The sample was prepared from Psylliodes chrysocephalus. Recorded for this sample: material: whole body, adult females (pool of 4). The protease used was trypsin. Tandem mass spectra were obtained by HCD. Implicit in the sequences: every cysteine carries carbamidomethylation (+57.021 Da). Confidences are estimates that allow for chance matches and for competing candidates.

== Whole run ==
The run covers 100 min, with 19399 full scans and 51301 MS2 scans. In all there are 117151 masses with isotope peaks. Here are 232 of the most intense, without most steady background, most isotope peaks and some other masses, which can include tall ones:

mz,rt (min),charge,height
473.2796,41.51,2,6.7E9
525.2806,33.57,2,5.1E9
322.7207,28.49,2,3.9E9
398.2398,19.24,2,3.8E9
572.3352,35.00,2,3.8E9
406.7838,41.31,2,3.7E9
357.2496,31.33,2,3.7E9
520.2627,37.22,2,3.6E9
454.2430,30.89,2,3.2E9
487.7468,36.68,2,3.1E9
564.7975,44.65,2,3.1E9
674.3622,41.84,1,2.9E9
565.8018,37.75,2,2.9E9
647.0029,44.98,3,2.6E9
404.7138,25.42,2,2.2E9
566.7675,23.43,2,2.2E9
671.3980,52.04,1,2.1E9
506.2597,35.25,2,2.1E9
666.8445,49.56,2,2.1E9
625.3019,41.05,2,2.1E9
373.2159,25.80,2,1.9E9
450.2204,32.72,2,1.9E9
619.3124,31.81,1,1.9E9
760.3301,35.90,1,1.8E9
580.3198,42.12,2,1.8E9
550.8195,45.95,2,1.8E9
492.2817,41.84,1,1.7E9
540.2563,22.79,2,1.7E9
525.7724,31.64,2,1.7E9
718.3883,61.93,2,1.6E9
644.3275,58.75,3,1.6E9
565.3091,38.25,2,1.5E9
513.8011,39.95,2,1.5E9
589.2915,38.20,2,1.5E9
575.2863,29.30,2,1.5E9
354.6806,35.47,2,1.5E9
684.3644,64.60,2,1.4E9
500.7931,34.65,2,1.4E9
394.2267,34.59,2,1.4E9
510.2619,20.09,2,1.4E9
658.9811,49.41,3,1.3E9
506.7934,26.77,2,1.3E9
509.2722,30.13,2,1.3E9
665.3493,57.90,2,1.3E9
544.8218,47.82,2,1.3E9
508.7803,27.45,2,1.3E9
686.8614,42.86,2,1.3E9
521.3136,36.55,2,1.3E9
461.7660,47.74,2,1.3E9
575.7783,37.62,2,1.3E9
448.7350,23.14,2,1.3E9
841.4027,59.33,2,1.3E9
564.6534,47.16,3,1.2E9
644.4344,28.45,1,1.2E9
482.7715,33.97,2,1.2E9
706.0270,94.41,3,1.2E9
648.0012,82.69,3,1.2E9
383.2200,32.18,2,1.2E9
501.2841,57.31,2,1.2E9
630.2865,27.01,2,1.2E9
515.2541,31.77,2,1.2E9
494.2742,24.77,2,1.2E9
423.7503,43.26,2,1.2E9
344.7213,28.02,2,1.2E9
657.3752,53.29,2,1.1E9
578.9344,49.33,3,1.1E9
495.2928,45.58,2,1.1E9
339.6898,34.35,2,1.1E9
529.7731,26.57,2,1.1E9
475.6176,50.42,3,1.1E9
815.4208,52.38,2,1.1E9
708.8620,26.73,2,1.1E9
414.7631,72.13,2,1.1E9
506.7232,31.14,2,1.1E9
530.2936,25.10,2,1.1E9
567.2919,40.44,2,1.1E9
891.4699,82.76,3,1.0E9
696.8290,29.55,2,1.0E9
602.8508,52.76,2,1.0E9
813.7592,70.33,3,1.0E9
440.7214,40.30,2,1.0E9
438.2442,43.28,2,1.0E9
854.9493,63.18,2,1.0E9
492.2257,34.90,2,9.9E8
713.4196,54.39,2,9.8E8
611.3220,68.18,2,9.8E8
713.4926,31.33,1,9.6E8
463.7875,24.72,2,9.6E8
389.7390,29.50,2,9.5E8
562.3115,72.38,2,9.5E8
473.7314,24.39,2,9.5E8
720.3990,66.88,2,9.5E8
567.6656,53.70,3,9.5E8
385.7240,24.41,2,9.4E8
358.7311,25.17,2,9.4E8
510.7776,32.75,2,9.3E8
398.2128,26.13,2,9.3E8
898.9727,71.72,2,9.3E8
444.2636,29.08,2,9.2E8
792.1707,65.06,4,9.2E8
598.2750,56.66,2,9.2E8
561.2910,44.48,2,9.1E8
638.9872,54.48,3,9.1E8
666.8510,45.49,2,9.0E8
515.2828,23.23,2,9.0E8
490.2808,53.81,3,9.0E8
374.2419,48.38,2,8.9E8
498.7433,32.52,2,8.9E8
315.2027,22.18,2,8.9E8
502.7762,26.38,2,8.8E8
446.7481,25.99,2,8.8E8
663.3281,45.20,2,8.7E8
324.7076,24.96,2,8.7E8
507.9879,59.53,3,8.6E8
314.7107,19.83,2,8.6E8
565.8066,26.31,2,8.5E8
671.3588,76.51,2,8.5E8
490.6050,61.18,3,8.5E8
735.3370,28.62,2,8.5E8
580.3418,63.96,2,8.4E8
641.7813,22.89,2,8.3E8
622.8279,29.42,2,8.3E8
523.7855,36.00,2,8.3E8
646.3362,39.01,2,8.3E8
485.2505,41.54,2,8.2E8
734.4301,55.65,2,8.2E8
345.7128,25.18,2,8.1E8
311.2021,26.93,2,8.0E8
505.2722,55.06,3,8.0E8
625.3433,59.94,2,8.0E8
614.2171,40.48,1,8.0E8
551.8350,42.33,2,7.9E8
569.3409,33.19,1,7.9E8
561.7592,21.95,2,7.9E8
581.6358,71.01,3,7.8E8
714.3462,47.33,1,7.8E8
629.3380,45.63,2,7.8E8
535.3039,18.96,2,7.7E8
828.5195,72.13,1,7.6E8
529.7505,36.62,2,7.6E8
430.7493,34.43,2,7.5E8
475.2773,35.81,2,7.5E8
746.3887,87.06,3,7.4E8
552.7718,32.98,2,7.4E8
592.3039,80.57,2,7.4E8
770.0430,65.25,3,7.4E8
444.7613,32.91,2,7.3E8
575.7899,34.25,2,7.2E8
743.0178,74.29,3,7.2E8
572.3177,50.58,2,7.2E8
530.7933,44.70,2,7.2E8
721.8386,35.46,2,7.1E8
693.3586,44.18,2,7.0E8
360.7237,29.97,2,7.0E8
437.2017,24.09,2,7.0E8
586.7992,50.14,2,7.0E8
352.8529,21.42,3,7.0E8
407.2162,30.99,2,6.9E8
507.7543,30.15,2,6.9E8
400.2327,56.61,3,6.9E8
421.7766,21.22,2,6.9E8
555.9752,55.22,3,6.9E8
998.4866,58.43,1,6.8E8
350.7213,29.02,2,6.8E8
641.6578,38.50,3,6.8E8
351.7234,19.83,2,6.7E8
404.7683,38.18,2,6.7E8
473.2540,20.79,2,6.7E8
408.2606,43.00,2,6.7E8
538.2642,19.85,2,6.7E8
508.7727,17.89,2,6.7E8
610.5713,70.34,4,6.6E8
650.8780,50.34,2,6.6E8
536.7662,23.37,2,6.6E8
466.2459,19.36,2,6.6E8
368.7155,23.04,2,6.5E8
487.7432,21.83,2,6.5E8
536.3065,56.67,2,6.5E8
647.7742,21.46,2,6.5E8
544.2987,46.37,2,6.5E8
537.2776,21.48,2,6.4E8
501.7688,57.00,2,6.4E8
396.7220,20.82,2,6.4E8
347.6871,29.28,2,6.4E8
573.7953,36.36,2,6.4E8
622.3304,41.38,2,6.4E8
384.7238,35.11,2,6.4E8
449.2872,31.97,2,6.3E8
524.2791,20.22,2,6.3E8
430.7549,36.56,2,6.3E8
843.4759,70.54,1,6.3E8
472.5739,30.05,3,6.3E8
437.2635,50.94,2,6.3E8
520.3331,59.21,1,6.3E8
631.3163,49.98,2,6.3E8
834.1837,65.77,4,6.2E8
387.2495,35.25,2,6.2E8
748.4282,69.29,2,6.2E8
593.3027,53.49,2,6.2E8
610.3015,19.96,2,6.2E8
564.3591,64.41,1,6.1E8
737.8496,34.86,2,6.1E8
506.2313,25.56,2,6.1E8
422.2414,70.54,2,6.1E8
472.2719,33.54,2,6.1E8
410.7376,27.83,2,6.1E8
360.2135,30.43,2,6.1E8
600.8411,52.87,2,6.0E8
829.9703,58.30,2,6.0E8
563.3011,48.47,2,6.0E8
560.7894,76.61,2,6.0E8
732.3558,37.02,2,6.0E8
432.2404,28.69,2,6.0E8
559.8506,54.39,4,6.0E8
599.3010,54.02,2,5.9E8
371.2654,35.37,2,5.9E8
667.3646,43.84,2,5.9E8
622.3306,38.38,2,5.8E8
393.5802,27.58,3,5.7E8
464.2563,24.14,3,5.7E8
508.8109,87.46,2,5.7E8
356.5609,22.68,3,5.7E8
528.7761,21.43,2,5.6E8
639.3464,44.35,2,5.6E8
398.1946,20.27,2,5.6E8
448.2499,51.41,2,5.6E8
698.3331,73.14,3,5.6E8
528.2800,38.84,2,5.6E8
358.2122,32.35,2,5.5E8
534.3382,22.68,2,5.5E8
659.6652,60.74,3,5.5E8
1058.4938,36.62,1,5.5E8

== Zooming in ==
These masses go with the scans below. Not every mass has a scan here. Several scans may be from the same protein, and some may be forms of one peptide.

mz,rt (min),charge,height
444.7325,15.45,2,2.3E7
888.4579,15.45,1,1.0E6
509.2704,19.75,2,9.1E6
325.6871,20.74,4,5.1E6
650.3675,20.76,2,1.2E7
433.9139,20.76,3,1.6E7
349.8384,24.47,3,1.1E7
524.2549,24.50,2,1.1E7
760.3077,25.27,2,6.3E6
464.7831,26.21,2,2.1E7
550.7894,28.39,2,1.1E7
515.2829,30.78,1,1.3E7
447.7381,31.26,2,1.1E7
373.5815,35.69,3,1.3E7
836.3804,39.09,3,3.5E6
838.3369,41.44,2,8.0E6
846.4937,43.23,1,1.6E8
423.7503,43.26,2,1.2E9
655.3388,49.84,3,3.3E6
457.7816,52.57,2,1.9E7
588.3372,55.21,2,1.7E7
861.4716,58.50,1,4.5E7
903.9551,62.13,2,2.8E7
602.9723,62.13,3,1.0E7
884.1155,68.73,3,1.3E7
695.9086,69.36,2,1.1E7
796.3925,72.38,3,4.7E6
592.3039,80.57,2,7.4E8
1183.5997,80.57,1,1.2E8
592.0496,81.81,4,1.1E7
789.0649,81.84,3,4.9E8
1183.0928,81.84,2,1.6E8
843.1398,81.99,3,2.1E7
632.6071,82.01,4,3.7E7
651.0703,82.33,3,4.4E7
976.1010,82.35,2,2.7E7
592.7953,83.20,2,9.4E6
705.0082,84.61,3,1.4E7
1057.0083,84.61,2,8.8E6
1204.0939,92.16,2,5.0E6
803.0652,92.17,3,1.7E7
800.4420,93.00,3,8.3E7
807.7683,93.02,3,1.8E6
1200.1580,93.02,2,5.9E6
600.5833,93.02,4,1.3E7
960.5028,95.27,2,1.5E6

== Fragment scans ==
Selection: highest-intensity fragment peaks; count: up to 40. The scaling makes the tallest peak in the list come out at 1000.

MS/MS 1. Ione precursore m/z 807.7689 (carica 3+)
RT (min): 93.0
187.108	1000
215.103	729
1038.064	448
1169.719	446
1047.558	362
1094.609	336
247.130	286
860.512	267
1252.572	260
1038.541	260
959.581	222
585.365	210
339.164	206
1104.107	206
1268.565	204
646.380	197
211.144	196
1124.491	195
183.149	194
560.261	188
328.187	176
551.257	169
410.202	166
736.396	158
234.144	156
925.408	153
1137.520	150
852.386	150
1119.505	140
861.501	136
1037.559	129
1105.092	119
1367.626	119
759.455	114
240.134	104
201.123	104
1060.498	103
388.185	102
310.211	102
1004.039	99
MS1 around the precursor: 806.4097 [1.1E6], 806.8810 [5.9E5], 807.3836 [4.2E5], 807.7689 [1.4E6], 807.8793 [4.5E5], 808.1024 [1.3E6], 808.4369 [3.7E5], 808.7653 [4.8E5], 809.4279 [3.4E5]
Proposed sequence: DVLSDAQEMLKPLVTIGLEISK with a sodium ion in place of a proton (+21.982 Da); the site is not settled
Conf.: weak, 40%
Identified fragments: y2 at 234.14; y6 at 646.38; y7 at 759.46; y8 at 860.51; y9 at 959.58; y11 at 1169.72; y11^2+ at 585.37; y18^2+ at 1004.04; y19^2+ at 1047.56; y20^2+ at 1104.11; b2 at 215.10; b3 at 328.19; b10 at 1124.49; b11 at 1252.57; y19-H2O^2+ at 1038.54; a2 at 187.11; internal-PL-CO at 183.15; internal-LS at 201.12; internal-PL at 211.14; internal-PLV at 310.21

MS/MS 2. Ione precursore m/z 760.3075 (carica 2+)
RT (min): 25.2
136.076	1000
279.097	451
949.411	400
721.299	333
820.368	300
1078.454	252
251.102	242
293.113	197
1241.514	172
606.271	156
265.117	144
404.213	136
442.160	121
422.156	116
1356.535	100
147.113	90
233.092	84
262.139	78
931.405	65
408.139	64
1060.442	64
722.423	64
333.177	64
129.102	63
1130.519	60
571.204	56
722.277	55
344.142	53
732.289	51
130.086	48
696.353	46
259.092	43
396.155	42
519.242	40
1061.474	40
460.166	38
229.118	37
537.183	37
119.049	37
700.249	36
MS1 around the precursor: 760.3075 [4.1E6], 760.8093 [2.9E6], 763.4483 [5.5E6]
Proposed sequence: YDYEEVDSDAADK
Conf.: very strong, 99%
Identified fragments: y1 at 147.11; y2 at 262.14; y3 at 333.18; y4 at 404.21; y5 at 519.24; y6 at 606.27; y7 at 721.30; y8 at 820.37; y9 at 949.41; y10 at 1078.45; y11 at 1241.51; y12 at 1356.54; b2 at 279.10; b3 at 442.16; b4 at 571.20; b5 at 700.25; y1-H2O at 129.10; y1-NH3 at 130.09; y9-H2O at 931.41; y10-H2O at 1060.44; a2 at 251.10; internal-EV at 229.12; internal-EE at 259.09; internal-YE-CO at 265.12; internal-YE at 293.11; internal-EVD at 344.14; internal-DYE at 408.14; internal-YEE at 422.16; internal-DYEE at 537.18; imm Y at 136.08

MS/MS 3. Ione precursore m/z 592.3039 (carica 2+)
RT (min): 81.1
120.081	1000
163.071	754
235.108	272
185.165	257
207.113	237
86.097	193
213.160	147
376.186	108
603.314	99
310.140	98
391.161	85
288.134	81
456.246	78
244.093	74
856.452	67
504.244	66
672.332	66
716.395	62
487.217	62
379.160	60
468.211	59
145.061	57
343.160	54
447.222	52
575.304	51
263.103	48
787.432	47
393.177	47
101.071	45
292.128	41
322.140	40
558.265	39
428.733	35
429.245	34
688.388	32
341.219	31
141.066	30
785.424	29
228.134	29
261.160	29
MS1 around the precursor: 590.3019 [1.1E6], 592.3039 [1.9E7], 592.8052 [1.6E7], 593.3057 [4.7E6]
Proposed sequence: LVQDFLASFSG
Conf.: very strong, 99%
Identified fragments: y2 at 163.07; y3 at 310.14; y5 at 468.21; b2 at 213.16; b3 at 341.22; b4 at 456.25; b5 at 603.31; b6 at 716.40; b7 at 787.43; y2-H2O at 145.06; y3-H2O at 292.13; y4-H2O at 379.16; b8-H2O at 856.45; a2 at 185.17; internal-SF-CO at 207.11; internal-VQ at 228.13; internal-SF at 235.11; internal-QD at 244.09; internal-FL at 261.16; internal-DF at 263.10; internal-SFS at 322.14; internal-VQD at 343.16; internal-DFL at 376.19; internal-QDF at 391.16; internal-ASFS at 393.18; internal-DFLA at 447.22; internal-QDFL at 504.24; imm L/I at 86.10; imm Q at 101.07; imm F at 120.08

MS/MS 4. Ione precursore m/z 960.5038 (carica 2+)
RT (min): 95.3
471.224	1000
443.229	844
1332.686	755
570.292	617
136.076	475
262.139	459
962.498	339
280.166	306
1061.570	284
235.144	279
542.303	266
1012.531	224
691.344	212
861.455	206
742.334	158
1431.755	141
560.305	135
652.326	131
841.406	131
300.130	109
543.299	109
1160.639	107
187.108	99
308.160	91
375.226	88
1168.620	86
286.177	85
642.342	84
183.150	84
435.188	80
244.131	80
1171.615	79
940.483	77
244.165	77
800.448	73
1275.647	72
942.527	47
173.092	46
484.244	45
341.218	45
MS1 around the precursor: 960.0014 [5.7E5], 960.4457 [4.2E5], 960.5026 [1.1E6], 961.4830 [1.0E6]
Proposed sequence: unassigned

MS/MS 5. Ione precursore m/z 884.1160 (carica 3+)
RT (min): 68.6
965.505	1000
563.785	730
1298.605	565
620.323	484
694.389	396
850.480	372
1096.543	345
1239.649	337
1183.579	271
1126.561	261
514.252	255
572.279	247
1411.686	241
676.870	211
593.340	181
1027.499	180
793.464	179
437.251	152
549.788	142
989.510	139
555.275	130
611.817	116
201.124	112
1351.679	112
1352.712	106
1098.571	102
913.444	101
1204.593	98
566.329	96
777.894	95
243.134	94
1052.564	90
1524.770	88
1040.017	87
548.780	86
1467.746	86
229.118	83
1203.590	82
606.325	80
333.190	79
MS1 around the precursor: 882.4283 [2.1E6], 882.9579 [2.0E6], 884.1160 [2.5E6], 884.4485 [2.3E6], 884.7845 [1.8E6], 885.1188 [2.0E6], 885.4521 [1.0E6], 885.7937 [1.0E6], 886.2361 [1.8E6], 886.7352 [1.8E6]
Proposed sequence: GTEQRPPFNVLIDSMN[+0.9840]GVTGVYVR
Conf.: very strong, 99%
Identified fragments: y3 at 437.25; y5 at 593.34; y6 at 694.39; y7 at 793.46; y8 at 850.48; y9 at 965.51; y10 at 1096.54; y10^2+ at 548.78; y11 at 1183.58; y12 at 1298.61; y13 at 1411.69; y14 at 1524.77; b5 at 572.28; b8 at 913.44; b9 at 1027.50; b9^2+ at 514.25; b10 at 1126.56; b10^2+ at 563.79; b11 at 1239.65; b11^2+ at 620.32; b12^2+ at 676.87; b13 at 1467.75; b14^2+ at 777.89; b10-NH3^2+ at 555.28; b11-NH3^2+ at 611.82; a10 at 1098.57; internal-VT at 201.12; internal-ID at 229.12

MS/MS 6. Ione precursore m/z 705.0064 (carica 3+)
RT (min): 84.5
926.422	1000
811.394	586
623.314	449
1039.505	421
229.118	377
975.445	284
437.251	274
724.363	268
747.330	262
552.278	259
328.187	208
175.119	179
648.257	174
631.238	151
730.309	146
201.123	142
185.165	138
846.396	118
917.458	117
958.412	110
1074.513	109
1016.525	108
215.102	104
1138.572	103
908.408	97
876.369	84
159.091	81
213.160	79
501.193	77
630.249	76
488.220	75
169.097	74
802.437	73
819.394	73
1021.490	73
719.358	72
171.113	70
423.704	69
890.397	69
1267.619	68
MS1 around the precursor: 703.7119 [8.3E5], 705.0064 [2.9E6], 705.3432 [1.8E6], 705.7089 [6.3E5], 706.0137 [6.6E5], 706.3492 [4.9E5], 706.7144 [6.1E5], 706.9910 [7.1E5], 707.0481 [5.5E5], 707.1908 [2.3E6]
Proposed sequence: VDGNDFVVEVIDSTADYVR
Conf.: very strong, 99%
Identified fragments: y1 at 175.12; y3 at 437.25; y4 at 552.28; y5 at 623.31; y6 at 724.36; y7 at 811.39; y8 at 926.42; y9 at 1039.51; y10 at 1138.57; y11 at 1267.62; b2 at 215.10; b5 at 501.19; b6 at 648.26; b7 at 747.33; b8 at 846.40; b9 at 975.45; b10 at 1074.51; y8-H2O at 908.41; y9-H2O at 1021.49; b6-H2O at 630.25; b6-NH3 at 631.24; b7-NH3 at 730.31; b9-NH3 at 958.41; internal-VI-CO at 185.17; internal-VE-CO at 201.12; internal-VI at 213.16; internal-VE at 229.12; internal-VVE at 328.19

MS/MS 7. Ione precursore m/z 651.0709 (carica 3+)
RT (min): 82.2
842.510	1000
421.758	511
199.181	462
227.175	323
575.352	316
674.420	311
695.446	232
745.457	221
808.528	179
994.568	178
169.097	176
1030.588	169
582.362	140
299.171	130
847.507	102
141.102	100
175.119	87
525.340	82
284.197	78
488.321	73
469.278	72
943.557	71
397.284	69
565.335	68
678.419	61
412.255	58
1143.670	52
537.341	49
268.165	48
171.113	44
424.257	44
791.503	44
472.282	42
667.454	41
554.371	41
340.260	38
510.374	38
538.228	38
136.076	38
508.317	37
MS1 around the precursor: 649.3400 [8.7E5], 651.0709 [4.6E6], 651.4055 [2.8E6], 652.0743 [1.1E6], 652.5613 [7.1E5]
Proposed sequence: LIIGQLGLLSTPAVSSLIR
Conf.: strong, 95%
Identified fragments: y1 at 175.12; y4 at 488.32; y5 at 575.35; y6 at 674.42; y7 at 745.46; y8 at 842.51; y8^2+ at 421.76; y9 at 943.56; y9^2+ at 472.28; y10 at 1030.59; y11 at 1143.67; b2 at 227.18; b3 at 340.26; b4 at 397.28; b5 at 525.34; b7 at 695.45; b8 at 808.53; b5-NH3 at 508.32; b7-NH3 at 678.42; b8-NH3 at 791.50; a2 at 199.18; a7 at 667.45; internal-PA-CO at 141.10; internal-PA at 169.10; internal-IG at 171.11; internal-PAV at 268.17; internal-IIG at 284.20; internal-IGQ at 299.17; internal-IIGQ at 412.26

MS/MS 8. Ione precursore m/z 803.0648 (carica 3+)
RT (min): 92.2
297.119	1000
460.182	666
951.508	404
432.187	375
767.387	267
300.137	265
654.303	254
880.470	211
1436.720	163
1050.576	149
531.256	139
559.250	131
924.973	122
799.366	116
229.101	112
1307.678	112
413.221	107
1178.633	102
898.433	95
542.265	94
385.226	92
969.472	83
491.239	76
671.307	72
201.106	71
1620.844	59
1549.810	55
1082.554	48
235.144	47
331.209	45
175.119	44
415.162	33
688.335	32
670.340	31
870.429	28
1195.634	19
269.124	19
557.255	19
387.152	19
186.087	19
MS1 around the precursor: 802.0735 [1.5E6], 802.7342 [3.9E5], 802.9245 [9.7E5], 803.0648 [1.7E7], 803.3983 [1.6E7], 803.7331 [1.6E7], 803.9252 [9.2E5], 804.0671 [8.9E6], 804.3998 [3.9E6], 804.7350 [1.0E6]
Proposed sequence: [-17.0265]-QGQYVPMAIEEQVAIIYCGVR
Conf.: very strong, 99%
Identified fragments: y1 at 175.12; y3 at 331.21; y4 at 491.24; y5 at 654.30; y6 at 767.39; y7 at 880.47; y8 at 951.51; y9 at 1050.58; y10 at 1178.63; y11 at 1307.68; y12 at 1436.72; y13 at 1549.81; y14 at 1620.84; y16^2+ at 924.97; b3 at 297.12; b4 at 460.18; b5 at 559.25; a3 at 269.12; a4 at 432.19; a5 at 531.26; internal-GQ at 186.09; internal-PM-CO at 201.11; internal-PM at 229.10; internal-PMA at 300.14; internal-EEQ at 387.15; internal-PMAI at 413.22; internal-PMAIE at 542.27; internal-PMAIEE at 671.31

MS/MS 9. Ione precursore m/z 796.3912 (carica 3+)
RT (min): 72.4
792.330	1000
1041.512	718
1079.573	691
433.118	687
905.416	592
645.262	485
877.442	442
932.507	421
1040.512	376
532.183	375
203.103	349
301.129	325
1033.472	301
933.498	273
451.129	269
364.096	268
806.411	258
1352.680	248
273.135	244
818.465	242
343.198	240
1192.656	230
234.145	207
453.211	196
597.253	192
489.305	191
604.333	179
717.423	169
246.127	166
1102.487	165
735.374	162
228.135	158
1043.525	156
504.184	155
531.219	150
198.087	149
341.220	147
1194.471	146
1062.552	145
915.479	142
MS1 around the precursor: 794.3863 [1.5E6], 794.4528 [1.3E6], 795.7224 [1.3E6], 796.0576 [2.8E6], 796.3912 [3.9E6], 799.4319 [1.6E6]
Proposed sequence: HYTENFIQCIFNTLDDKVK picked at isotope +2
Conf.: very strong, 99%
Identified fragments: y4 at 489.31; y5 at 604.33; y7 at 818.47; y8 at 932.51; y9 at 1079.57; y10 at 1192.66; y11 at 1352.68; b2 at 301.13; b4 at 531.22; b5 at 645.26; b6 at 792.33; b7 at 905.42; b7^2+ at 453.21; b8 at 1033.47; b9^2+ at 597.25; y8-NH3 at 915.48; y9-NH3 at 1062.55; a2 at 273.14; internal-DKV at 343.20

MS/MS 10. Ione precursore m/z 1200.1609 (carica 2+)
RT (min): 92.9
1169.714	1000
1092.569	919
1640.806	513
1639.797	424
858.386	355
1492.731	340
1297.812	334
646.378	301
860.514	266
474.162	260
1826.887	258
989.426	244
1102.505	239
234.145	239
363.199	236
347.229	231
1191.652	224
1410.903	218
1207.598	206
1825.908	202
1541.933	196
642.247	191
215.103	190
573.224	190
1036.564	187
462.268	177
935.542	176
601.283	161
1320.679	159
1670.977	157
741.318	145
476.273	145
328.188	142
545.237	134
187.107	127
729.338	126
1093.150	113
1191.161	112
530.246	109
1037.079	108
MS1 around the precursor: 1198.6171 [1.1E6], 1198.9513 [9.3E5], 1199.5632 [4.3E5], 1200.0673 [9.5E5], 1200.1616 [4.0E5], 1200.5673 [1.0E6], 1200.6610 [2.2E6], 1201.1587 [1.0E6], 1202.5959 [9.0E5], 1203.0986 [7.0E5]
Proposed sequence: DVLSDAQEMLKPLVTIGLEISK
Conf.: very strong, 99%
Identified fragments: y2 at 234.15; y3 at 347.23; y4 at 476.27; y6 at 646.38; y8 at 860.51; y11 at 1169.71; y12 at 1297.81; y13 at 1410.90; y14 at 1541.93; y15 at 1670.98; y17^2+ at 935.54; y19^2+ at 1036.56; b2 at 215.10; b3 at 328.19; b5 at 530.25; b6 at 601.28; b7 at 729.34; b8 at 858.39; b9 at 989.43; b10 at 1102.51; a2 at 187.11; parent-H2O^2+ at 1191.16; parent-NH3^2+ at 1191.65

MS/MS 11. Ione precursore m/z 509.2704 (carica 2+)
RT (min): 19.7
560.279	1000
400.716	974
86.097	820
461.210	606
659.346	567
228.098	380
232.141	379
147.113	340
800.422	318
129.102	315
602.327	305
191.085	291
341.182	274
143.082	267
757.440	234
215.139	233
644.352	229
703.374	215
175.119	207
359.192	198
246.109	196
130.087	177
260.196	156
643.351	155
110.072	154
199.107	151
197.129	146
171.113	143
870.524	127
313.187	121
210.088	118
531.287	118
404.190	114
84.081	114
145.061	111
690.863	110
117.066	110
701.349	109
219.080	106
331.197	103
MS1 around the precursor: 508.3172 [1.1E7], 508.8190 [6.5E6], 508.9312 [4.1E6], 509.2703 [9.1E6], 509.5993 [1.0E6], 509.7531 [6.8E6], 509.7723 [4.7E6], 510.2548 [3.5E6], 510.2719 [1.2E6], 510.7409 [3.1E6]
Proposed sequence: GSTLVVGGDGR
Conf.: very strong, 99%
Identified fragments: y1 at 175.12; y2 at 232.14; y4 at 404.19; y5 at 461.21; y6 at 560.28; y7 at 659.35; b2 at 145.06; b3 at 246.11; b4 at 359.19; b3-H2O at 228.10; b4-H2O at 341.18; a2 at 117.07; a4 at 331.20; internal-TL-H2O at 197.13; internal-TL at 215.14; internal-VVGG at 313.19; imm L/I at 86.10
Another precursor seems to contribute: SMPTAAAVDR, 2+, precursor 509.75. Ions: b2 at 219.08; y5 at 531.29; y6 at 602.33; y7 at 703.37; y8 at 800.42

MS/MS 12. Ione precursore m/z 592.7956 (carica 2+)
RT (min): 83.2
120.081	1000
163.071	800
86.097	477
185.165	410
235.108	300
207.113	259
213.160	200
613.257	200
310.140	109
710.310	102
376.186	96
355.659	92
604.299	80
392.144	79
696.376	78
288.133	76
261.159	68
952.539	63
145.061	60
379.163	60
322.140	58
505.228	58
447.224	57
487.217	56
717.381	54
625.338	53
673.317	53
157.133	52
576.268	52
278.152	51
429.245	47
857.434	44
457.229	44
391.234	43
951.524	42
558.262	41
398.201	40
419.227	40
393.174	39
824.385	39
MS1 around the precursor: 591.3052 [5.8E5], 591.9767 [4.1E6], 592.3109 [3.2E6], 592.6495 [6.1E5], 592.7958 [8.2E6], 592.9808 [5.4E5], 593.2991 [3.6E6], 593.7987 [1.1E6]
Against scan 3, the neutral mass is about 0.98 Da heavier. The peaks in common include scan 3's b2, y2 and y3. Shifted by that mass: scan 3's b4 to 457.23, b5 to 604.30, b6 to 717.38.
Proposed sequence: LVQ[+0.9840]DFLASFSG
Conf.: very strong, 98%
Identified fragments: y2 at 163.07; y3 at 310.14; b2 at 213.16; b4 at 457.23; b5 at 604.30; b6 at 717.38; y2-H2O at 145.06; y4-H2O at 379.16; b8-H2O at 857.43; a2 at 185.17; internal-SF-CO at 207.11; internal-SF at 235.11; internal-FL at 261.16; internal-SFS at 322.14; internal-DFL at 376.19; internal-Q[+0.9840]DF at 392.14; internal-ASFS at 393.17; internal-FLAS at 419.23; internal-DFLA at 447.22; internal-Q[+0.9840]DFL at 505.23; imm L/I at 86.10; imm F at 120.08

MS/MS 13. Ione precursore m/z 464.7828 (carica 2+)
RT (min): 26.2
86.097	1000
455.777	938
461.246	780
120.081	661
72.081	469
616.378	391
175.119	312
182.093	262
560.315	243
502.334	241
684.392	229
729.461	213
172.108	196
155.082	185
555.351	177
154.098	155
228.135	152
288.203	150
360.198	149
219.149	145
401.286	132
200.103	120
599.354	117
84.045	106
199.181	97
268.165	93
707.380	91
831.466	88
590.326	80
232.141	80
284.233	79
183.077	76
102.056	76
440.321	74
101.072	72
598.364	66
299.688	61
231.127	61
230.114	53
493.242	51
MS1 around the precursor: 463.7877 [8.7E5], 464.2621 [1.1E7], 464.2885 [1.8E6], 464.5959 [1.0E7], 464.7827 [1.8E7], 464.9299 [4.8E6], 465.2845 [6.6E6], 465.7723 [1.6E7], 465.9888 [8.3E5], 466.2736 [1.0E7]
Proposed sequence: QAINTIIR
Conf.: very strong, 99%
Identified fragments: y1 at 175.12; y2 at 288.20; y3 at 401.29; y4 at 502.33; y5 at 616.38; y6 at 729.46; b2 at 200.10; y5-H2O at 598.36; y5-NH3 at 599.35; y5-H2O^2+ at 299.69; b2-H2O at 182.09; b2-NH3 at 183.08; a1 at 101.07; a2 at 172.11; parent-H2O^2+ at 455.78; internal-IN at 228.14; imm Q-NH3 at 84.05; imm L/I at 86.10

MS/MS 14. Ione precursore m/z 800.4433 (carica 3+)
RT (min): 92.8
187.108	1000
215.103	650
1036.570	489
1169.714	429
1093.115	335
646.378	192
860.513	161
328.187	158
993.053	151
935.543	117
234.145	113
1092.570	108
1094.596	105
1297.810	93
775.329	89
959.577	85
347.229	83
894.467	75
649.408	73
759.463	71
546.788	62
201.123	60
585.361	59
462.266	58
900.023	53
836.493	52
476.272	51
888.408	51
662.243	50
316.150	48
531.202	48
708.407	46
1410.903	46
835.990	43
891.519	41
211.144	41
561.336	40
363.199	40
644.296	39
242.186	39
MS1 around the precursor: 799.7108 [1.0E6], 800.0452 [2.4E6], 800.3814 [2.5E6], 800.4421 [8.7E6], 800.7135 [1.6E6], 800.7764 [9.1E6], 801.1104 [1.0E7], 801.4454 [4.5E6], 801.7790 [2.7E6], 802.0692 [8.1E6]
Same neutral mass as scan 10, at another charge and at about the same time. The peaks in common include scan 10's y4, y6, y8, y11, y12, y13, y17^2+ and y19^2+.
Proposed sequence: DVLSDAQEMLKPLVTIGLEISK
Conf.: very strong, 99%
Identified fragments: y2 at 234.15; y3 at 347.23; y4 at 476.27; y6 at 646.38; y7 at 759.46; y8 at 860.51; y9 at 959.58; y11 at 1169.71; y11^2+ at 585.36; y12 at 1297.81; y12^2+ at 649.41; y13 at 1410.90; y15^2+ at 835.99; y16^2+ at 900.02; y17^2+ at 935.54; y18^2+ at 993.05; y19^2+ at 1036.57; y20^2+ at 1093.12; b2 at 215.10; b3 at 328.19; a2 at 187.11; internal-LS at 201.12; internal-PL at 211.14; internal-LK at 242.19; internal-LSD at 316.15; y15^2+ iso1 at 836.49

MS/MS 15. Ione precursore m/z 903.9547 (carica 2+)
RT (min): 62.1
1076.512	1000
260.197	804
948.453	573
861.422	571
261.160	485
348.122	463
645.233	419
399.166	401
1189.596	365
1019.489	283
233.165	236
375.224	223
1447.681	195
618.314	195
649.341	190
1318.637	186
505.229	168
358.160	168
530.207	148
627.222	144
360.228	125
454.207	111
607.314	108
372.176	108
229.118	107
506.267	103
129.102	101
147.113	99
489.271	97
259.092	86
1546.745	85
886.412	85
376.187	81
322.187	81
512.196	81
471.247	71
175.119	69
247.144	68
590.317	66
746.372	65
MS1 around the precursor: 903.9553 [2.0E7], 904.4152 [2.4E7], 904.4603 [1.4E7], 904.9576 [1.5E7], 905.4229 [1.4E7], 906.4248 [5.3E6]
Proposed sequence: IFVEELGASPDNNVFR
Conf.: very strong, 99%
Identified fragments: y1 at 175.12; y2 at 322.19; y5 at 649.34; y7 at 861.42; y8 at 948.45; y9 at 1019.49; y10 at 1076.51; y11 at 1189.60; y12 at 1318.64; y13 at 1447.68; y14 at 1546.75; b2 at 261.16; b3 at 360.23; b4 at 489.27; b5 at 618.31; a2 at 233.17; a5 at 590.32; internal-VE at 229.12; internal-FV at 247.14; internal-EE at 259.09; internal-VEE at 358.16; internal-EEL at 372.18; internal-FVE at 376.19; internal-VEEL at 471.25; internal-FVEE at 505.23

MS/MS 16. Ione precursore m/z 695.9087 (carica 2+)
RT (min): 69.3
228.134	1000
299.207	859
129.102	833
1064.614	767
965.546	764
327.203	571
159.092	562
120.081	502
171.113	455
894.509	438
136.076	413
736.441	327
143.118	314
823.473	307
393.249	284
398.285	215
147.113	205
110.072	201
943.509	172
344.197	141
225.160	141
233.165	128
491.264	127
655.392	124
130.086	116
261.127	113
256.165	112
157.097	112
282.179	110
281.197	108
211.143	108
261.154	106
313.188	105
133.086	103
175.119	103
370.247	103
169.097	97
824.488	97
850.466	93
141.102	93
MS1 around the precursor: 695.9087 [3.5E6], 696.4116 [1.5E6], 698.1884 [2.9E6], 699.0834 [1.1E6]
Proposed sequence: GLGVVAASPFVFVK
Conf.: very strong, 99%
Identified fragments: y1 at 147.11; y3 at 393.25; y6 at 736.44; y7 at 823.47; y8 at 894.51; y9 at 965.55; y10 at 1064.61; b2 at 171.11; b3 at 228.13; b4 at 327.20; y1-H2O at 129.10; y1-NH3 at 130.09; a2 at 143.12; a4 at 299.21; internal-GV at 157.10; internal-GVV at 256.17; internal-PFV at 344.20; internal-PFVF at 491.26; imm F at 120.08

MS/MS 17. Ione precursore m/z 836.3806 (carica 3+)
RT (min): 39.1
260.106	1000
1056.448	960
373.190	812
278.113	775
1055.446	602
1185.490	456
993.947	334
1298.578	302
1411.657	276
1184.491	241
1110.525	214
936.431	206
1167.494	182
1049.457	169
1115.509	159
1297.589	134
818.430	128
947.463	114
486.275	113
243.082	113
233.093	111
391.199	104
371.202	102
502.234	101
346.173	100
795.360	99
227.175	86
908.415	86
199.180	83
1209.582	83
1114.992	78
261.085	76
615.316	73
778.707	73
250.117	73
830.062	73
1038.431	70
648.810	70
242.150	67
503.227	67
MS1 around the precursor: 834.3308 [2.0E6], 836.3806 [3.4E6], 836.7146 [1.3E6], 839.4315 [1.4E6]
Proposed sequence: YNIEN[+0.9840]GGPAPTHFTDDIYEHSK picked at isotope +1
Conf.: moderate, 75%
Identified fragments: y3 at 371.20; y13^2+ at 795.36; y17^2+ at 936.43; y18^2+ at 993.95; y20^2+ at 1114.99; b2 at 278.11; b3 at 391.20; b11 at 1115.51; y19-H2O^2+ at 1049.46; b2-H2O at 260.11; b2-NH3 at 261.09; b3-H2O at 373.19; b4-H2O at 502.23; a2 at 250.12

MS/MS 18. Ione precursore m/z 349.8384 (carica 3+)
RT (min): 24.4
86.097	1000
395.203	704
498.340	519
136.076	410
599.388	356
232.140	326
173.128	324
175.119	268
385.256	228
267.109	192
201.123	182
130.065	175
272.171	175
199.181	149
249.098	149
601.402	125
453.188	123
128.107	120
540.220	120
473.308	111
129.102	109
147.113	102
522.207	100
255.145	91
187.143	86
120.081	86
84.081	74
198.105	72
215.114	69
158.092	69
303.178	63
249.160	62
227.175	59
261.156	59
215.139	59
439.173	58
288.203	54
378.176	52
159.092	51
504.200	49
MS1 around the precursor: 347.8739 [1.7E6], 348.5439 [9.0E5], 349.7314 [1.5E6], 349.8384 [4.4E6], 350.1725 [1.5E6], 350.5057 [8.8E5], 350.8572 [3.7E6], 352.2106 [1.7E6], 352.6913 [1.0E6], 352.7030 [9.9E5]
Proposed sequence: EHWSIYGR
Conf.: very strong, 99%
Identified fragments: y1 at 175.12; y2 at 232.14; y3 at 395.20; y3^2+ at 198.11; b2 at 267.11; b3 at 453.19; b4 at 540.22; y1-NH3 at 158.09; y2-NH3 at 215.11; y3-NH3 at 378.18; b2-H2O at 249.10; b4-H2O at 522.21; internal-SI-CO at 173.13; internal-SI at 201.12; imm L/I at 86.10; imm Y at 136.08; imm W at 159.09

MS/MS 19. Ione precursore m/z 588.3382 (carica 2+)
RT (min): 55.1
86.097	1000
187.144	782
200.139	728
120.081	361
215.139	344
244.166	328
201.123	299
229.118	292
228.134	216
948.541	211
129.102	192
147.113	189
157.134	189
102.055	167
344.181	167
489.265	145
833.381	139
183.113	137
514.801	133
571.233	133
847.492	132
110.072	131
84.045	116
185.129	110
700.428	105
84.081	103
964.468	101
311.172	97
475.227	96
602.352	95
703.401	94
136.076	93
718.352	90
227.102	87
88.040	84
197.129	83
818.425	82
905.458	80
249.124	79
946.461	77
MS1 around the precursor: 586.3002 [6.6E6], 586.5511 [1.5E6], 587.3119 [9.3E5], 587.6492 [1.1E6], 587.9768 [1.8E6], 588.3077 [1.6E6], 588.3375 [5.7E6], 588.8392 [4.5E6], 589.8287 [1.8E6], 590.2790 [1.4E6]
Proposed sequence: NLTFITELPK
Conf.: strong, 85%
Identified fragments: y1 at 147.11; y2 at 244.17; y6 at 700.43; y7 at 847.49; y8 at 948.54; b2 at 228.13; y1-H2O at 129.10; b3-H2O at 311.17; a2 at 200.14; internal-TF at 249.12; internal-ITE at 344.18; imm E-H2O at 84.05; imm K-NH3 at 84.08; imm L/I at 86.10; imm E at 102.06; imm F at 120.08
Another precursor seems to contribute: TITLEVEASDTIENVK, 3+, precursor 587.98. Ions: b2 at 215.14; y4 at 489.27; y5 at 602.35; y6 at 703.40; y7 at 818.43; y8 at 905.46

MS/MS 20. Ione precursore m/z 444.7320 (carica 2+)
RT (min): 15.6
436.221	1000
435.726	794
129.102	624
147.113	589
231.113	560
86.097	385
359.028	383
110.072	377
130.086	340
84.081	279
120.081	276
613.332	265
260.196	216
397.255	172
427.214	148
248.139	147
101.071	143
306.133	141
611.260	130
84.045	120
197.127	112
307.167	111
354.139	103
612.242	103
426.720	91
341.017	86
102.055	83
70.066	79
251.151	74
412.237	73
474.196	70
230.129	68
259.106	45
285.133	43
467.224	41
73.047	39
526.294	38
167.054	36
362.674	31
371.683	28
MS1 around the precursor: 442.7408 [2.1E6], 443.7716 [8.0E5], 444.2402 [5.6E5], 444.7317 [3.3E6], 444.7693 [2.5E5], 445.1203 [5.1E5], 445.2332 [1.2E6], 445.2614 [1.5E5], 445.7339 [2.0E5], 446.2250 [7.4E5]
Proposed sequence: QFSEHIK
Conf.: very strong, 99%
Identified fragments: y1 at 147.11; y2 at 260.20; y3 at 397.26; y4 at 526.29; y5 at 613.33; y5^2+ at 307.17; b6^2+ at 371.68; y1-H2O at 129.10; y1-NH3 at 130.09; b2-NH3 at 259.11; b4-H2O at 474.20; b5-H2O at 611.26; b5-NH3 at 612.24; b5-H2O^2+ at 306.13; b6-H2O^2+ at 362.67; a1 at 101.07; a2 at 248.14; parent-H2O^2+ at 435.73; parent-NH3^2+ at 436.22; internal-HI at 251.15; internal-SEH at 354.14; internal-SEHI at 467.22; imm E-H2O at 84.05; imm K-NH3 at 84.08; imm L/I at 86.10; imm E at 102.06; imm H at 110.07; imm F at 120.08

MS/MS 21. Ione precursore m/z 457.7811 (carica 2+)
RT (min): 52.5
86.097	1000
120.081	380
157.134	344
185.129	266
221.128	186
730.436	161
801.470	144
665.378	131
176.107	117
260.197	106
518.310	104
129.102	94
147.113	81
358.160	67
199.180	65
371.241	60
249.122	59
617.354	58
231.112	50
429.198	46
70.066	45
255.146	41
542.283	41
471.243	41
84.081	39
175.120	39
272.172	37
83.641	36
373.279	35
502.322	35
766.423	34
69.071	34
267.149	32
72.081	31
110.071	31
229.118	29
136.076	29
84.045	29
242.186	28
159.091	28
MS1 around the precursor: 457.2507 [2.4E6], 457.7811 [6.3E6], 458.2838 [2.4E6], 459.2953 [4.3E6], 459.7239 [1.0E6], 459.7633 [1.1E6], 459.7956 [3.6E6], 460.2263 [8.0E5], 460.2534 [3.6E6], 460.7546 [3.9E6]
Proposed sequence: IALDEILK
Conf.: very strong, 99%
Identified fragments: y1 at 147.11; y2 at 260.20; y3 at 373.28; y4 at 502.32; y5 at 617.35; y6 at 730.44; y7 at 801.47; b2 at 185.13; b5 at 542.28; y1-H2O at 129.10; y2-H2O at 242.19; a2 at 157.13; internal-LD at 229.12; internal-LDE at 358.16; internal-ALDE at 429.20; internal-LDEI at 471.24; imm E-H2O at 84.05; imm K-NH3 at 84.08; imm L/I at 86.10

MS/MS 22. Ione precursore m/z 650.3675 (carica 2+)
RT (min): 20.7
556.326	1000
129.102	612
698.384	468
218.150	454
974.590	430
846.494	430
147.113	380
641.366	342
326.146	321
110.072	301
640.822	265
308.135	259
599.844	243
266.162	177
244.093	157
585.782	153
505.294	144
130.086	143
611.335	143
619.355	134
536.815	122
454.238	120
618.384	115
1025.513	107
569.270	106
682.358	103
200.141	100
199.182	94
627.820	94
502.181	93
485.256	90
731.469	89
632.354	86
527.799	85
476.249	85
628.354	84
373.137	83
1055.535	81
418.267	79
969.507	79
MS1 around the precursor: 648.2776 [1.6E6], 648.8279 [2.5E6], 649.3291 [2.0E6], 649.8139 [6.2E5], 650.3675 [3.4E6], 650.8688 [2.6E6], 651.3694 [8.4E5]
Proposed sequence: TSHKDILSSIAK
Conf.: very strong, 99%
Identified fragments: y1 at 147.11; y2 at 218.15; y4 at 418.27; y5 at 505.29; y6 at 618.38; y7 at 731.47; y8 at 846.49; y9 at 974.59; y10^2+ at 556.33; y11^2+ at 599.84; b3 at 326.15; b4 at 454.24; b5 at 569.27; b6 at 682.36; b9 at 969.51; b9^2+ at 485.26; y1-H2O at 129.10; y1-NH3 at 130.09; y2-H2O at 200.14; b3-H2O at 308.14; b9-H2O^2+ at 476.25; parent-H2O^2+ at 641.37; internal-HK at 266.16; imm H at 110.07

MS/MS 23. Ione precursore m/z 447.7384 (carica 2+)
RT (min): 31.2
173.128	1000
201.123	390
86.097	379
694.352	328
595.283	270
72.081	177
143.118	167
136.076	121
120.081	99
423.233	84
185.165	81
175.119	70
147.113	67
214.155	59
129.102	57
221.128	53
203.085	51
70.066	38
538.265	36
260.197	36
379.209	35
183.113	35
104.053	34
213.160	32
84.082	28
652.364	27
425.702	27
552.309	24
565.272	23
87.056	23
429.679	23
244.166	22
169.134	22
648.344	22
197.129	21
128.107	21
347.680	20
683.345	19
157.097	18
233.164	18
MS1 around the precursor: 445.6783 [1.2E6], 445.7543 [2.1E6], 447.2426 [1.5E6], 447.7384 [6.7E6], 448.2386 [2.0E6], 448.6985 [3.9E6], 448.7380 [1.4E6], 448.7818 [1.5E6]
Proposed sequence: SIVGDFTR
Conf.: very strong, 99%
Identified fragments: y1 at 175.12; y3 at 423.23; y4 at 538.27; y5 at 595.28; y6 at 694.35; y6^2+ at 347.68; b2 at 201.12; b2-H2O at 183.11; a2 at 173.13; internal-VG-CO at 129.10; internal-VG at 157.10; internal-IV-CO at 185.17; internal-IV at 213.16; imm V at 72.08; imm L/I at 86.10; imm F at 120.08

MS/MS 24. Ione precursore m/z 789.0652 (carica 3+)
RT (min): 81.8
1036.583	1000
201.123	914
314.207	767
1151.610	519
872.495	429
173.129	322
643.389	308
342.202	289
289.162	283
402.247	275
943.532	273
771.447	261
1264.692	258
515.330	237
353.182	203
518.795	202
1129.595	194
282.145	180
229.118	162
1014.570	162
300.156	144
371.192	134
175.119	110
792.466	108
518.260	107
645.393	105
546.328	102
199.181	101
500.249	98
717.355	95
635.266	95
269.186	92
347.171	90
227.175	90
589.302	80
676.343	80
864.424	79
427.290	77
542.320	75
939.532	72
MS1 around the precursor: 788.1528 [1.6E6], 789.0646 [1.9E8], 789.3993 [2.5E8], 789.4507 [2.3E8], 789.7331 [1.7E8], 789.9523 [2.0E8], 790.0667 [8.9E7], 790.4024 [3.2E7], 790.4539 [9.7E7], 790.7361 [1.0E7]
Proposed sequence: EVAAFAQFGSDLDAATQQLLNR
Conf.: very strong, 99%
Identified fragments: y1 at 175.12; y2 at 289.16; y3 at 402.25; y4 at 515.33; y5 at 643.39; y6 at 771.45; y7 at 872.50; y8 at 943.53; y9 at 1014.57; y10 at 1129.60; b2 at 229.12; b3 at 300.16; b4 at 371.19; b5 at 518.26; b6 at 589.30; b7 at 717.36; b8 at 864.42; b3-H2O at 282.15; b4-H2O at 353.18; b5-H2O at 500.25; a2 at 201.12; internal-LL-CO at 199.18; internal-LL at 227.18; internal-FAQ at 347.17
Another precursor seems to contribute: SLLLDPFFVNAITK, 2+, precursor 789.45. Ions: b3 at 314.21; b4 at 427.29; b5 at 542.32; y5 at 546.33; y6 at 645.39; y7 at 792.47; y8 at 939.53; y9 at 1036.58; y10 at 1151.61; y11 at 1264.69

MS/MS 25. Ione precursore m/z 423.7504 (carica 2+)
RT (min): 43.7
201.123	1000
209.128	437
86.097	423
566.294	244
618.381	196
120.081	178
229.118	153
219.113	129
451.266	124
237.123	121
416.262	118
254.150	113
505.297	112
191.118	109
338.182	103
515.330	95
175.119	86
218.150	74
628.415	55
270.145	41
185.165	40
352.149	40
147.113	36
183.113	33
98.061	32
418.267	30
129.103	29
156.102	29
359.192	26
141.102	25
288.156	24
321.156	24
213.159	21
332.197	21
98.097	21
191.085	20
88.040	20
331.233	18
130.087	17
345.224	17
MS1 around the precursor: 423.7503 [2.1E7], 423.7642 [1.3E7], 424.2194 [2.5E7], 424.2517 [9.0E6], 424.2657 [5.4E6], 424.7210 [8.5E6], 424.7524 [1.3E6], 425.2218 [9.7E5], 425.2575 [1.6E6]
Compared with scan 22, the neutral mass is about 453.23 Da lighter. The peaks in common include scan 22's y1, y2, y4, y5 and y6. Shifted by that mass: that scan's b6 to 229.12 (b2 here).
Proposed sequence: DILSSIAK
Conf.: very strong, 98%
Identified fragments: y1 at 147.11; y2 at 218.15; y3 at 331.23; y4 at 418.27; y5 at 505.30; y6 at 618.38; b2 at 229.12; y1-H2O at 129.10; y1-NH3 at 130.09; a1 at 88.04; a2 at 201.12; internal-LSS-H2O at 270.15; internal-LSS at 288.16; internal-SSIA at 359.19; imm L/I at 86.10

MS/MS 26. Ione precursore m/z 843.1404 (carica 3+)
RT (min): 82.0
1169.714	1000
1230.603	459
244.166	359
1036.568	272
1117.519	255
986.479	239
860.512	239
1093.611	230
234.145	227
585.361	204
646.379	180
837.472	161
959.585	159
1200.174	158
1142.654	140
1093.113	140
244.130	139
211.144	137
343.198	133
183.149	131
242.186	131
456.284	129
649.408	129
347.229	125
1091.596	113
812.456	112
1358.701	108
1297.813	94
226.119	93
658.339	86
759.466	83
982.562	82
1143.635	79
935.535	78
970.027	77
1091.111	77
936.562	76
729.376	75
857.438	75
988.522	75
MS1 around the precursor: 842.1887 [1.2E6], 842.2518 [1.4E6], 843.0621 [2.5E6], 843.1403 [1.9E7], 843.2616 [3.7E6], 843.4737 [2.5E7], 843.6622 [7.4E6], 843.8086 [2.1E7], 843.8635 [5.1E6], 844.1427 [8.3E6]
Against scan 14, this peptide measures about 128.09 Da heavier. Recurring here: that scan's y9, y11, y11^2+, y12, y12^2+, y17^2+, y19^2+ and y20^2+. Shifted by that mass: scan 14's b2 to 343.20 (b3 here), b3 to 456.28 (b4 here).
Proposed sequence: KDVLSDAQEMLKPLVTIGLEISK
Conf.: very strong, 99%
Identified fragments: y2 at 234.15; y3 at 347.23; y6 at 646.38; y7 at 759.47; y8 at 860.51; y9 at 959.59; y11 at 1169.71; y11^2+ at 585.36; y12 at 1297.81; y12^2+ at 649.41; y17^2+ at 935.54; y19^2+ at 1036.57; y20^2+ at 1093.11; y21^2+ at 1142.65; y22^2+ at 1200.17; b2 at 244.13; b3 at 343.20; b4 at 456.28; b6 at 658.34; b7 at 729.38; b8 at 857.44; b9 at 986.48; b10 at 1117.52; b11 at 1230.60; b12 at 1358.70; b18^2+ at 970.03; b20^2+ at 1091.11; b2-H2O at 226.12; parent-NH3^3+ at 837.47; internal-PL-CO at 183.15; internal-PL at 211.14; internal-LK at 242.19; y20^2+ iso1 at 1093.61

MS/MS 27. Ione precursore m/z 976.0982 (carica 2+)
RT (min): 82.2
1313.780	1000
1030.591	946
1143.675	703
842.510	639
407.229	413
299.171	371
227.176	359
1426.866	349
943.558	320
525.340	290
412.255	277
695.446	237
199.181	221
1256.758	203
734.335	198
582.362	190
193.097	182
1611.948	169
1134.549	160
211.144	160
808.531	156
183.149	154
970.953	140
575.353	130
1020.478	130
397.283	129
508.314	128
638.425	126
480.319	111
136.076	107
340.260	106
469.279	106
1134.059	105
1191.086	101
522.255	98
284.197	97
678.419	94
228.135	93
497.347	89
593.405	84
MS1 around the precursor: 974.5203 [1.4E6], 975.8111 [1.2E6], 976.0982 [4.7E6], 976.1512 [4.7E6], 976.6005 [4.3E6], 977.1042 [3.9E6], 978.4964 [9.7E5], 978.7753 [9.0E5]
Same neutral mass as scan 7, in a different charge state and at about the same time. Recurring here: scan 7's b5, b7, b8, y5, y8, y9, y10 and y11.
Proposed sequence: LIIGQLGLLSTPAVSSLIR
Conf.: very strong, 99%
Identified fragments: y5 at 575.35; y8 at 842.51; y9 at 943.56; y10 at 1030.59; y11 at 1143.68; y12 at 1256.76; y13 at 1313.78; y14 at 1426.87; y16 at 1611.95; b2 at 227.18; b3 at 340.26; b4 at 397.28; b5 at 525.34; b6 at 638.43; b7 at 695.45; b8 at 808.53; b5-NH3 at 508.31; b7-NH3 at 678.42; a2 at 199.18; a5 at 497.35; internal-IIG at 284.20; internal-IGQ at 299.17; internal-IIGQ at 412.26

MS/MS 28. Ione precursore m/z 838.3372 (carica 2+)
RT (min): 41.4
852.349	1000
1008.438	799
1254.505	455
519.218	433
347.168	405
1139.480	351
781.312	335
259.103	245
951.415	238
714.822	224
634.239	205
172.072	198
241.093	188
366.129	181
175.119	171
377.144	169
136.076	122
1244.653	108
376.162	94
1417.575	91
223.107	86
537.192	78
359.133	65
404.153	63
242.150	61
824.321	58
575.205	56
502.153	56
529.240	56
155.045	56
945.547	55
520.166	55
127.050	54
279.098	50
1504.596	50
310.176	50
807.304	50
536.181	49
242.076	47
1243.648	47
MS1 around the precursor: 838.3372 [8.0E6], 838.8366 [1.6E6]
Proposed sequence: GNSYDMGVAFDGDGDR
Conf.: very strong, 99%
Identified fragments: y1 at 175.12; y3 at 347.17; y5 at 519.22; y6 at 634.24; y7 at 781.31; y8 at 852.35; y9 at 951.42; y10 at 1008.44; y11 at 1139.48; y12 at 1254.51; y13 at 1417.58; y14 at 1504.60; b2 at 172.07; b3 at 259.10; b5 at 537.19; b8 at 824.32; b2-NH3 at 155.05; b3-H2O at 241.09; b3-NH3 at 242.08; b4-H2O at 404.15; b5-NH3 at 520.17; b8-NH3 at 807.30; internal-YD at 279.10; internal-SYD at 366.13; imm Y at 136.08

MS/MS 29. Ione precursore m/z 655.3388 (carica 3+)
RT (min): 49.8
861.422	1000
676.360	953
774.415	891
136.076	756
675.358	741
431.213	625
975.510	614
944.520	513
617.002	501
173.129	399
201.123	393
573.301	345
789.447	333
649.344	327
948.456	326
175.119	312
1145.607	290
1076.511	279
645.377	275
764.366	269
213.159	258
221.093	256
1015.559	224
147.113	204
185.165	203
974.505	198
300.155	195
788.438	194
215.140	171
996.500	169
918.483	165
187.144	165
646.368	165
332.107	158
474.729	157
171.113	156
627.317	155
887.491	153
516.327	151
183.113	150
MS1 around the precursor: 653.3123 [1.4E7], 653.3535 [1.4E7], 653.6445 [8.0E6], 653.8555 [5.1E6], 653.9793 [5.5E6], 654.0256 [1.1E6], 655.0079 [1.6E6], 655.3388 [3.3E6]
Proposed sequence: RIFVEELGASPDNNVFR picked at isotope +1
Conf.: very strong, 99%
Identified fragments: y1 at 175.12; y5 at 649.34; y6 at 764.37; y7 at 861.42; y7^2+ at 431.21; y8 at 948.46; y8^2+ at 474.73; y10 at 1076.51; b4 at 516.33; b5 at 645.38; b6 at 774.42; b7 at 887.49; b8 at 944.52; b9 at 1015.56; internal-ELG at 300.16

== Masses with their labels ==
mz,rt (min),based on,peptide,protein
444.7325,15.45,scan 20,QFSEHIK,ATP synthase subunit alpha (A0A9P0DC57)
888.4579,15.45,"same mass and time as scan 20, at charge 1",QFSEHIK,ATP synthase subunit alpha (A0A9P0DC57)
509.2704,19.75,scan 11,GSTLVVGGDGR,"phosphoglucomutase (alpha-D-glucose-1,6-bisphosphate-dependent) (A0A9P0GIZ6)"
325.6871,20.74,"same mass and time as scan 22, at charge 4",TSHKDILSSIAK,ATP synthase subunit alpha (A0A9P0DC57)
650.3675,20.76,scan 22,TSHKDILSSIAK,ATP synthase subunit alpha (A0A9P0DC57)
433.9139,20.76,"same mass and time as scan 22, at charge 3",TSHKDILSSIAK,ATP synthase subunit alpha (A0A9P0DC57)
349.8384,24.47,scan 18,EHWSIYGR,"phosphoglucomutase (alpha-D-glucose-1,6-bisphosphate-dependent) (A0A9P0GIZ6)"
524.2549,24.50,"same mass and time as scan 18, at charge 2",EHWSIYGR,"phosphoglucomutase (alpha-D-glucose-1,6-bisphosphate-dependent) (A0A9P0GIZ6)"
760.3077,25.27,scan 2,YDYEEVDSDAADK,"phosphoglucomutase (alpha-D-glucose-1,6-bisphosphate-dependent) (A0A9P0GIZ6)"
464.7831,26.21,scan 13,QAINTIIR,"phosphoglucomutase (alpha-D-glucose-1,6-bisphosphate-dependent) (A0A9P0GIZ6)"
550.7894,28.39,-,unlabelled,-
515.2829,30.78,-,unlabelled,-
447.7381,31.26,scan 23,SIVGDFTR,sphinganine-1-phosphate aldolase (A0A9P0CQL3)
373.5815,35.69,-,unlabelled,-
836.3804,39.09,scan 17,YNIEN[+0.9840]GGPAPTHFTDDIYEHSK picked at isotope +1 (uncertain),"phosphoglucomutase (alpha-D-glucose-1,6-bisphosphate-dependent) (A0A9P0GIZ6), if the peptide is right"
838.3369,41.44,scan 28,GNSYDMGVAFDGDGDR,"phosphoglucomutase (alpha-D-glucose-1,6-bisphosphate-dependent) (A0A9P0GIZ6)"
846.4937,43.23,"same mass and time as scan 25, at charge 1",DILSSIAK,ATP synthase subunit alpha (A0A9P0DC57)
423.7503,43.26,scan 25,DILSSIAK,ATP synthase subunit alpha (A0A9P0DC57)
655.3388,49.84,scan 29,RIFVEELGASPDNNVFR picked at isotope +1,"phosphoglucomutase (alpha-D-glucose-1,6-bisphosphate-dependent) (A0A9P0GIZ6)"
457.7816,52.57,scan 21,IALDEILK,sphinganine-1-phosphate aldolase (A0A9P0CQL3)
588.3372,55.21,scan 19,NLTFITELPK,sphinganine-1-phosphate aldolase (A0A9P0CQL3)
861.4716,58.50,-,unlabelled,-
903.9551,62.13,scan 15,IFVEELGASPDNNVFR,"phosphoglucomutase (alpha-D-glucose-1,6-bisphosphate-dependent) (A0A9P0GIZ6)"
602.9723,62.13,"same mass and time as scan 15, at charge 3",IFVEELGASPDNNVFR,"phosphoglucomutase (alpha-D-glucose-1,6-bisphosphate-dependent) (A0A9P0GIZ6)"
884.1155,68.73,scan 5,GTEQRPPFNVLIDSMN[+0.9840]GVTGVYVR,"phosphoglucomutase (alpha-D-glucose-1,6-bisphosphate-dependent) (A0A9P0GIZ6)"
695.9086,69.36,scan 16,GLGVVAASPFVFVK,sphinganine-1-phosphate aldolase (A0A9P0CQL3)
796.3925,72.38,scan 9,HYTENFIQCIFNTLDDKVK picked at isotope +2,"phosphoglucomutase (alpha-D-glucose-1,6-bisphosphate-dependent) (A0A9P0GIZ6)"
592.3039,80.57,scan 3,LVQDFLASFSG,ATP synthase subunit alpha (A0A9P0DC57)
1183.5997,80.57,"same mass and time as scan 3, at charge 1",LVQDFLASFSG,ATP synthase subunit alpha (A0A9P0DC57)
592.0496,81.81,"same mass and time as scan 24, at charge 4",EVAAFAQFGSDLDAATQQLLNR,ATP synthase subunit alpha (A0A9P0DC57)
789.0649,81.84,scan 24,EVAAFAQFGSDLDAATQQLLNR,ATP synthase subunit alpha (A0A9P0DC57)
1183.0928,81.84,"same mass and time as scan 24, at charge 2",EVAAFAQFGSDLDAATQQLLNR,ATP synthase subunit alpha (A0A9P0DC57)
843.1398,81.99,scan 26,KDVLSDAQEMLKPLVTIGLEISK,"phosphoglucomutase (alpha-D-glucose-1,6-bisphosphate-dependent) (A0A9P0GIZ6)"
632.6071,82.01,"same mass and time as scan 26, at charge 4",KDVLSDAQEMLKPLVTIGLEISK,"phosphoglucomutase (alpha-D-glucose-1,6-bisphosphate-dependent) (A0A9P0GIZ6)"
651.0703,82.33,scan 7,LIIGQLGLLSTPAVSSLIR,"phosphoglucomutase (alpha-D-glucose-1,6-bisphosphate-dependent) (A0A9P0GIZ6)"
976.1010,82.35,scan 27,LIIGQLGLLSTPAVSSLIR,"phosphoglucomutase (alpha-D-glucose-1,6-bisphosphate-dependent) (A0A9P0GIZ6)"
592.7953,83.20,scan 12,LVQ[+0.9840]DFLASFSG,ATP synthase subunit alpha (A0A9P0DC57)
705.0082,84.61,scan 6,VDGNDFVVEVIDSTADYVR,"phosphoglucomutase (alpha-D-glucose-1,6-bisphosphate-dependent) (A0A9P0GIZ6)"
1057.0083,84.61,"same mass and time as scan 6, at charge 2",VDGNDFVVEVIDSTADYVR,"phosphoglucomutase (alpha-D-glucose-1,6-bisphosphate-dependent) (A0A9P0GIZ6)"
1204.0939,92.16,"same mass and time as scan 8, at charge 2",[-17.0265]-QGQYVPMAIEEQVAIIYCGVR,ATP synthase subunit alpha (A0A9P0DC57)
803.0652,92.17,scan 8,[-17.0265]-QGQYVPMAIEEQVAIIYCGVR,ATP synthase subunit alpha (A0A9P0DC57)
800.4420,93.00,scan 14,DVLSDAQEMLKPLVTIGLEISK,"phosphoglucomutase (alpha-D-glucose-1,6-bisphosphate-dependent) (A0A9P0GIZ6)"
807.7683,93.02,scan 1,"DVLSDAQEMLKPLVTIGLEISK, carrying a sodium ion in place of a proton (+21.982 Da) at an undetermined site (only a guess)","phosphoglucomutase (alpha-D-glucose-1,6-bisphosphate-dependent) (A0A9P0GIZ6), if the peptide is right"
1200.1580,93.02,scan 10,DVLSDAQEMLKPLVTIGLEISK,"phosphoglucomutase (alpha-D-glucose-1,6-bisphosphate-dependent) (A0A9P0GIZ6)"
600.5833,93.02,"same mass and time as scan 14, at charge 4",DVLSDAQEMLKPLVTIGLEISK,"phosphoglucomutase (alpha-D-glucose-1,6-bisphosphate-dependent) (A0A9P0GIZ6)"
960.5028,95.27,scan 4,unlabelled,-

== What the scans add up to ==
- Scans 2, 5, 6, 7, 9, 10, 11, 13, 14, 15, 18, 26, 27, 28 and 29: 13 peptides of phosphoglucomutase (alpha-D-glucose-1,6-bisphosphate-dependent) (PSYICH_LOCUS15297, A0A9P0GIZ6). These scans cover residues 34-63, 68-75, 85-103, 178-196, 213-253, 281-296, 418-425, 431-443 and 527-549 of its 563 residues. Scans 1 and 17 may belong here too.
- Scans 3, 8, 12, 20, 22, 24 and 25: 6 peptides of ATP synthase subunit alpha (PSYICH_LOCUS15136, A0A9P0DC57). These scans cover residues 440-461, 471-491, 508-526 and 541-551 of its 551 residues.
- Scans 16, 19, 21 and 23: 4 peptides of sphinganine-1-phosphate aldolase (PSYICH_LOCUS7187, A0A9P0CQL3). These scans cover residues 2-15, 97-106, 496-503 and 526-533 of its 547 residues.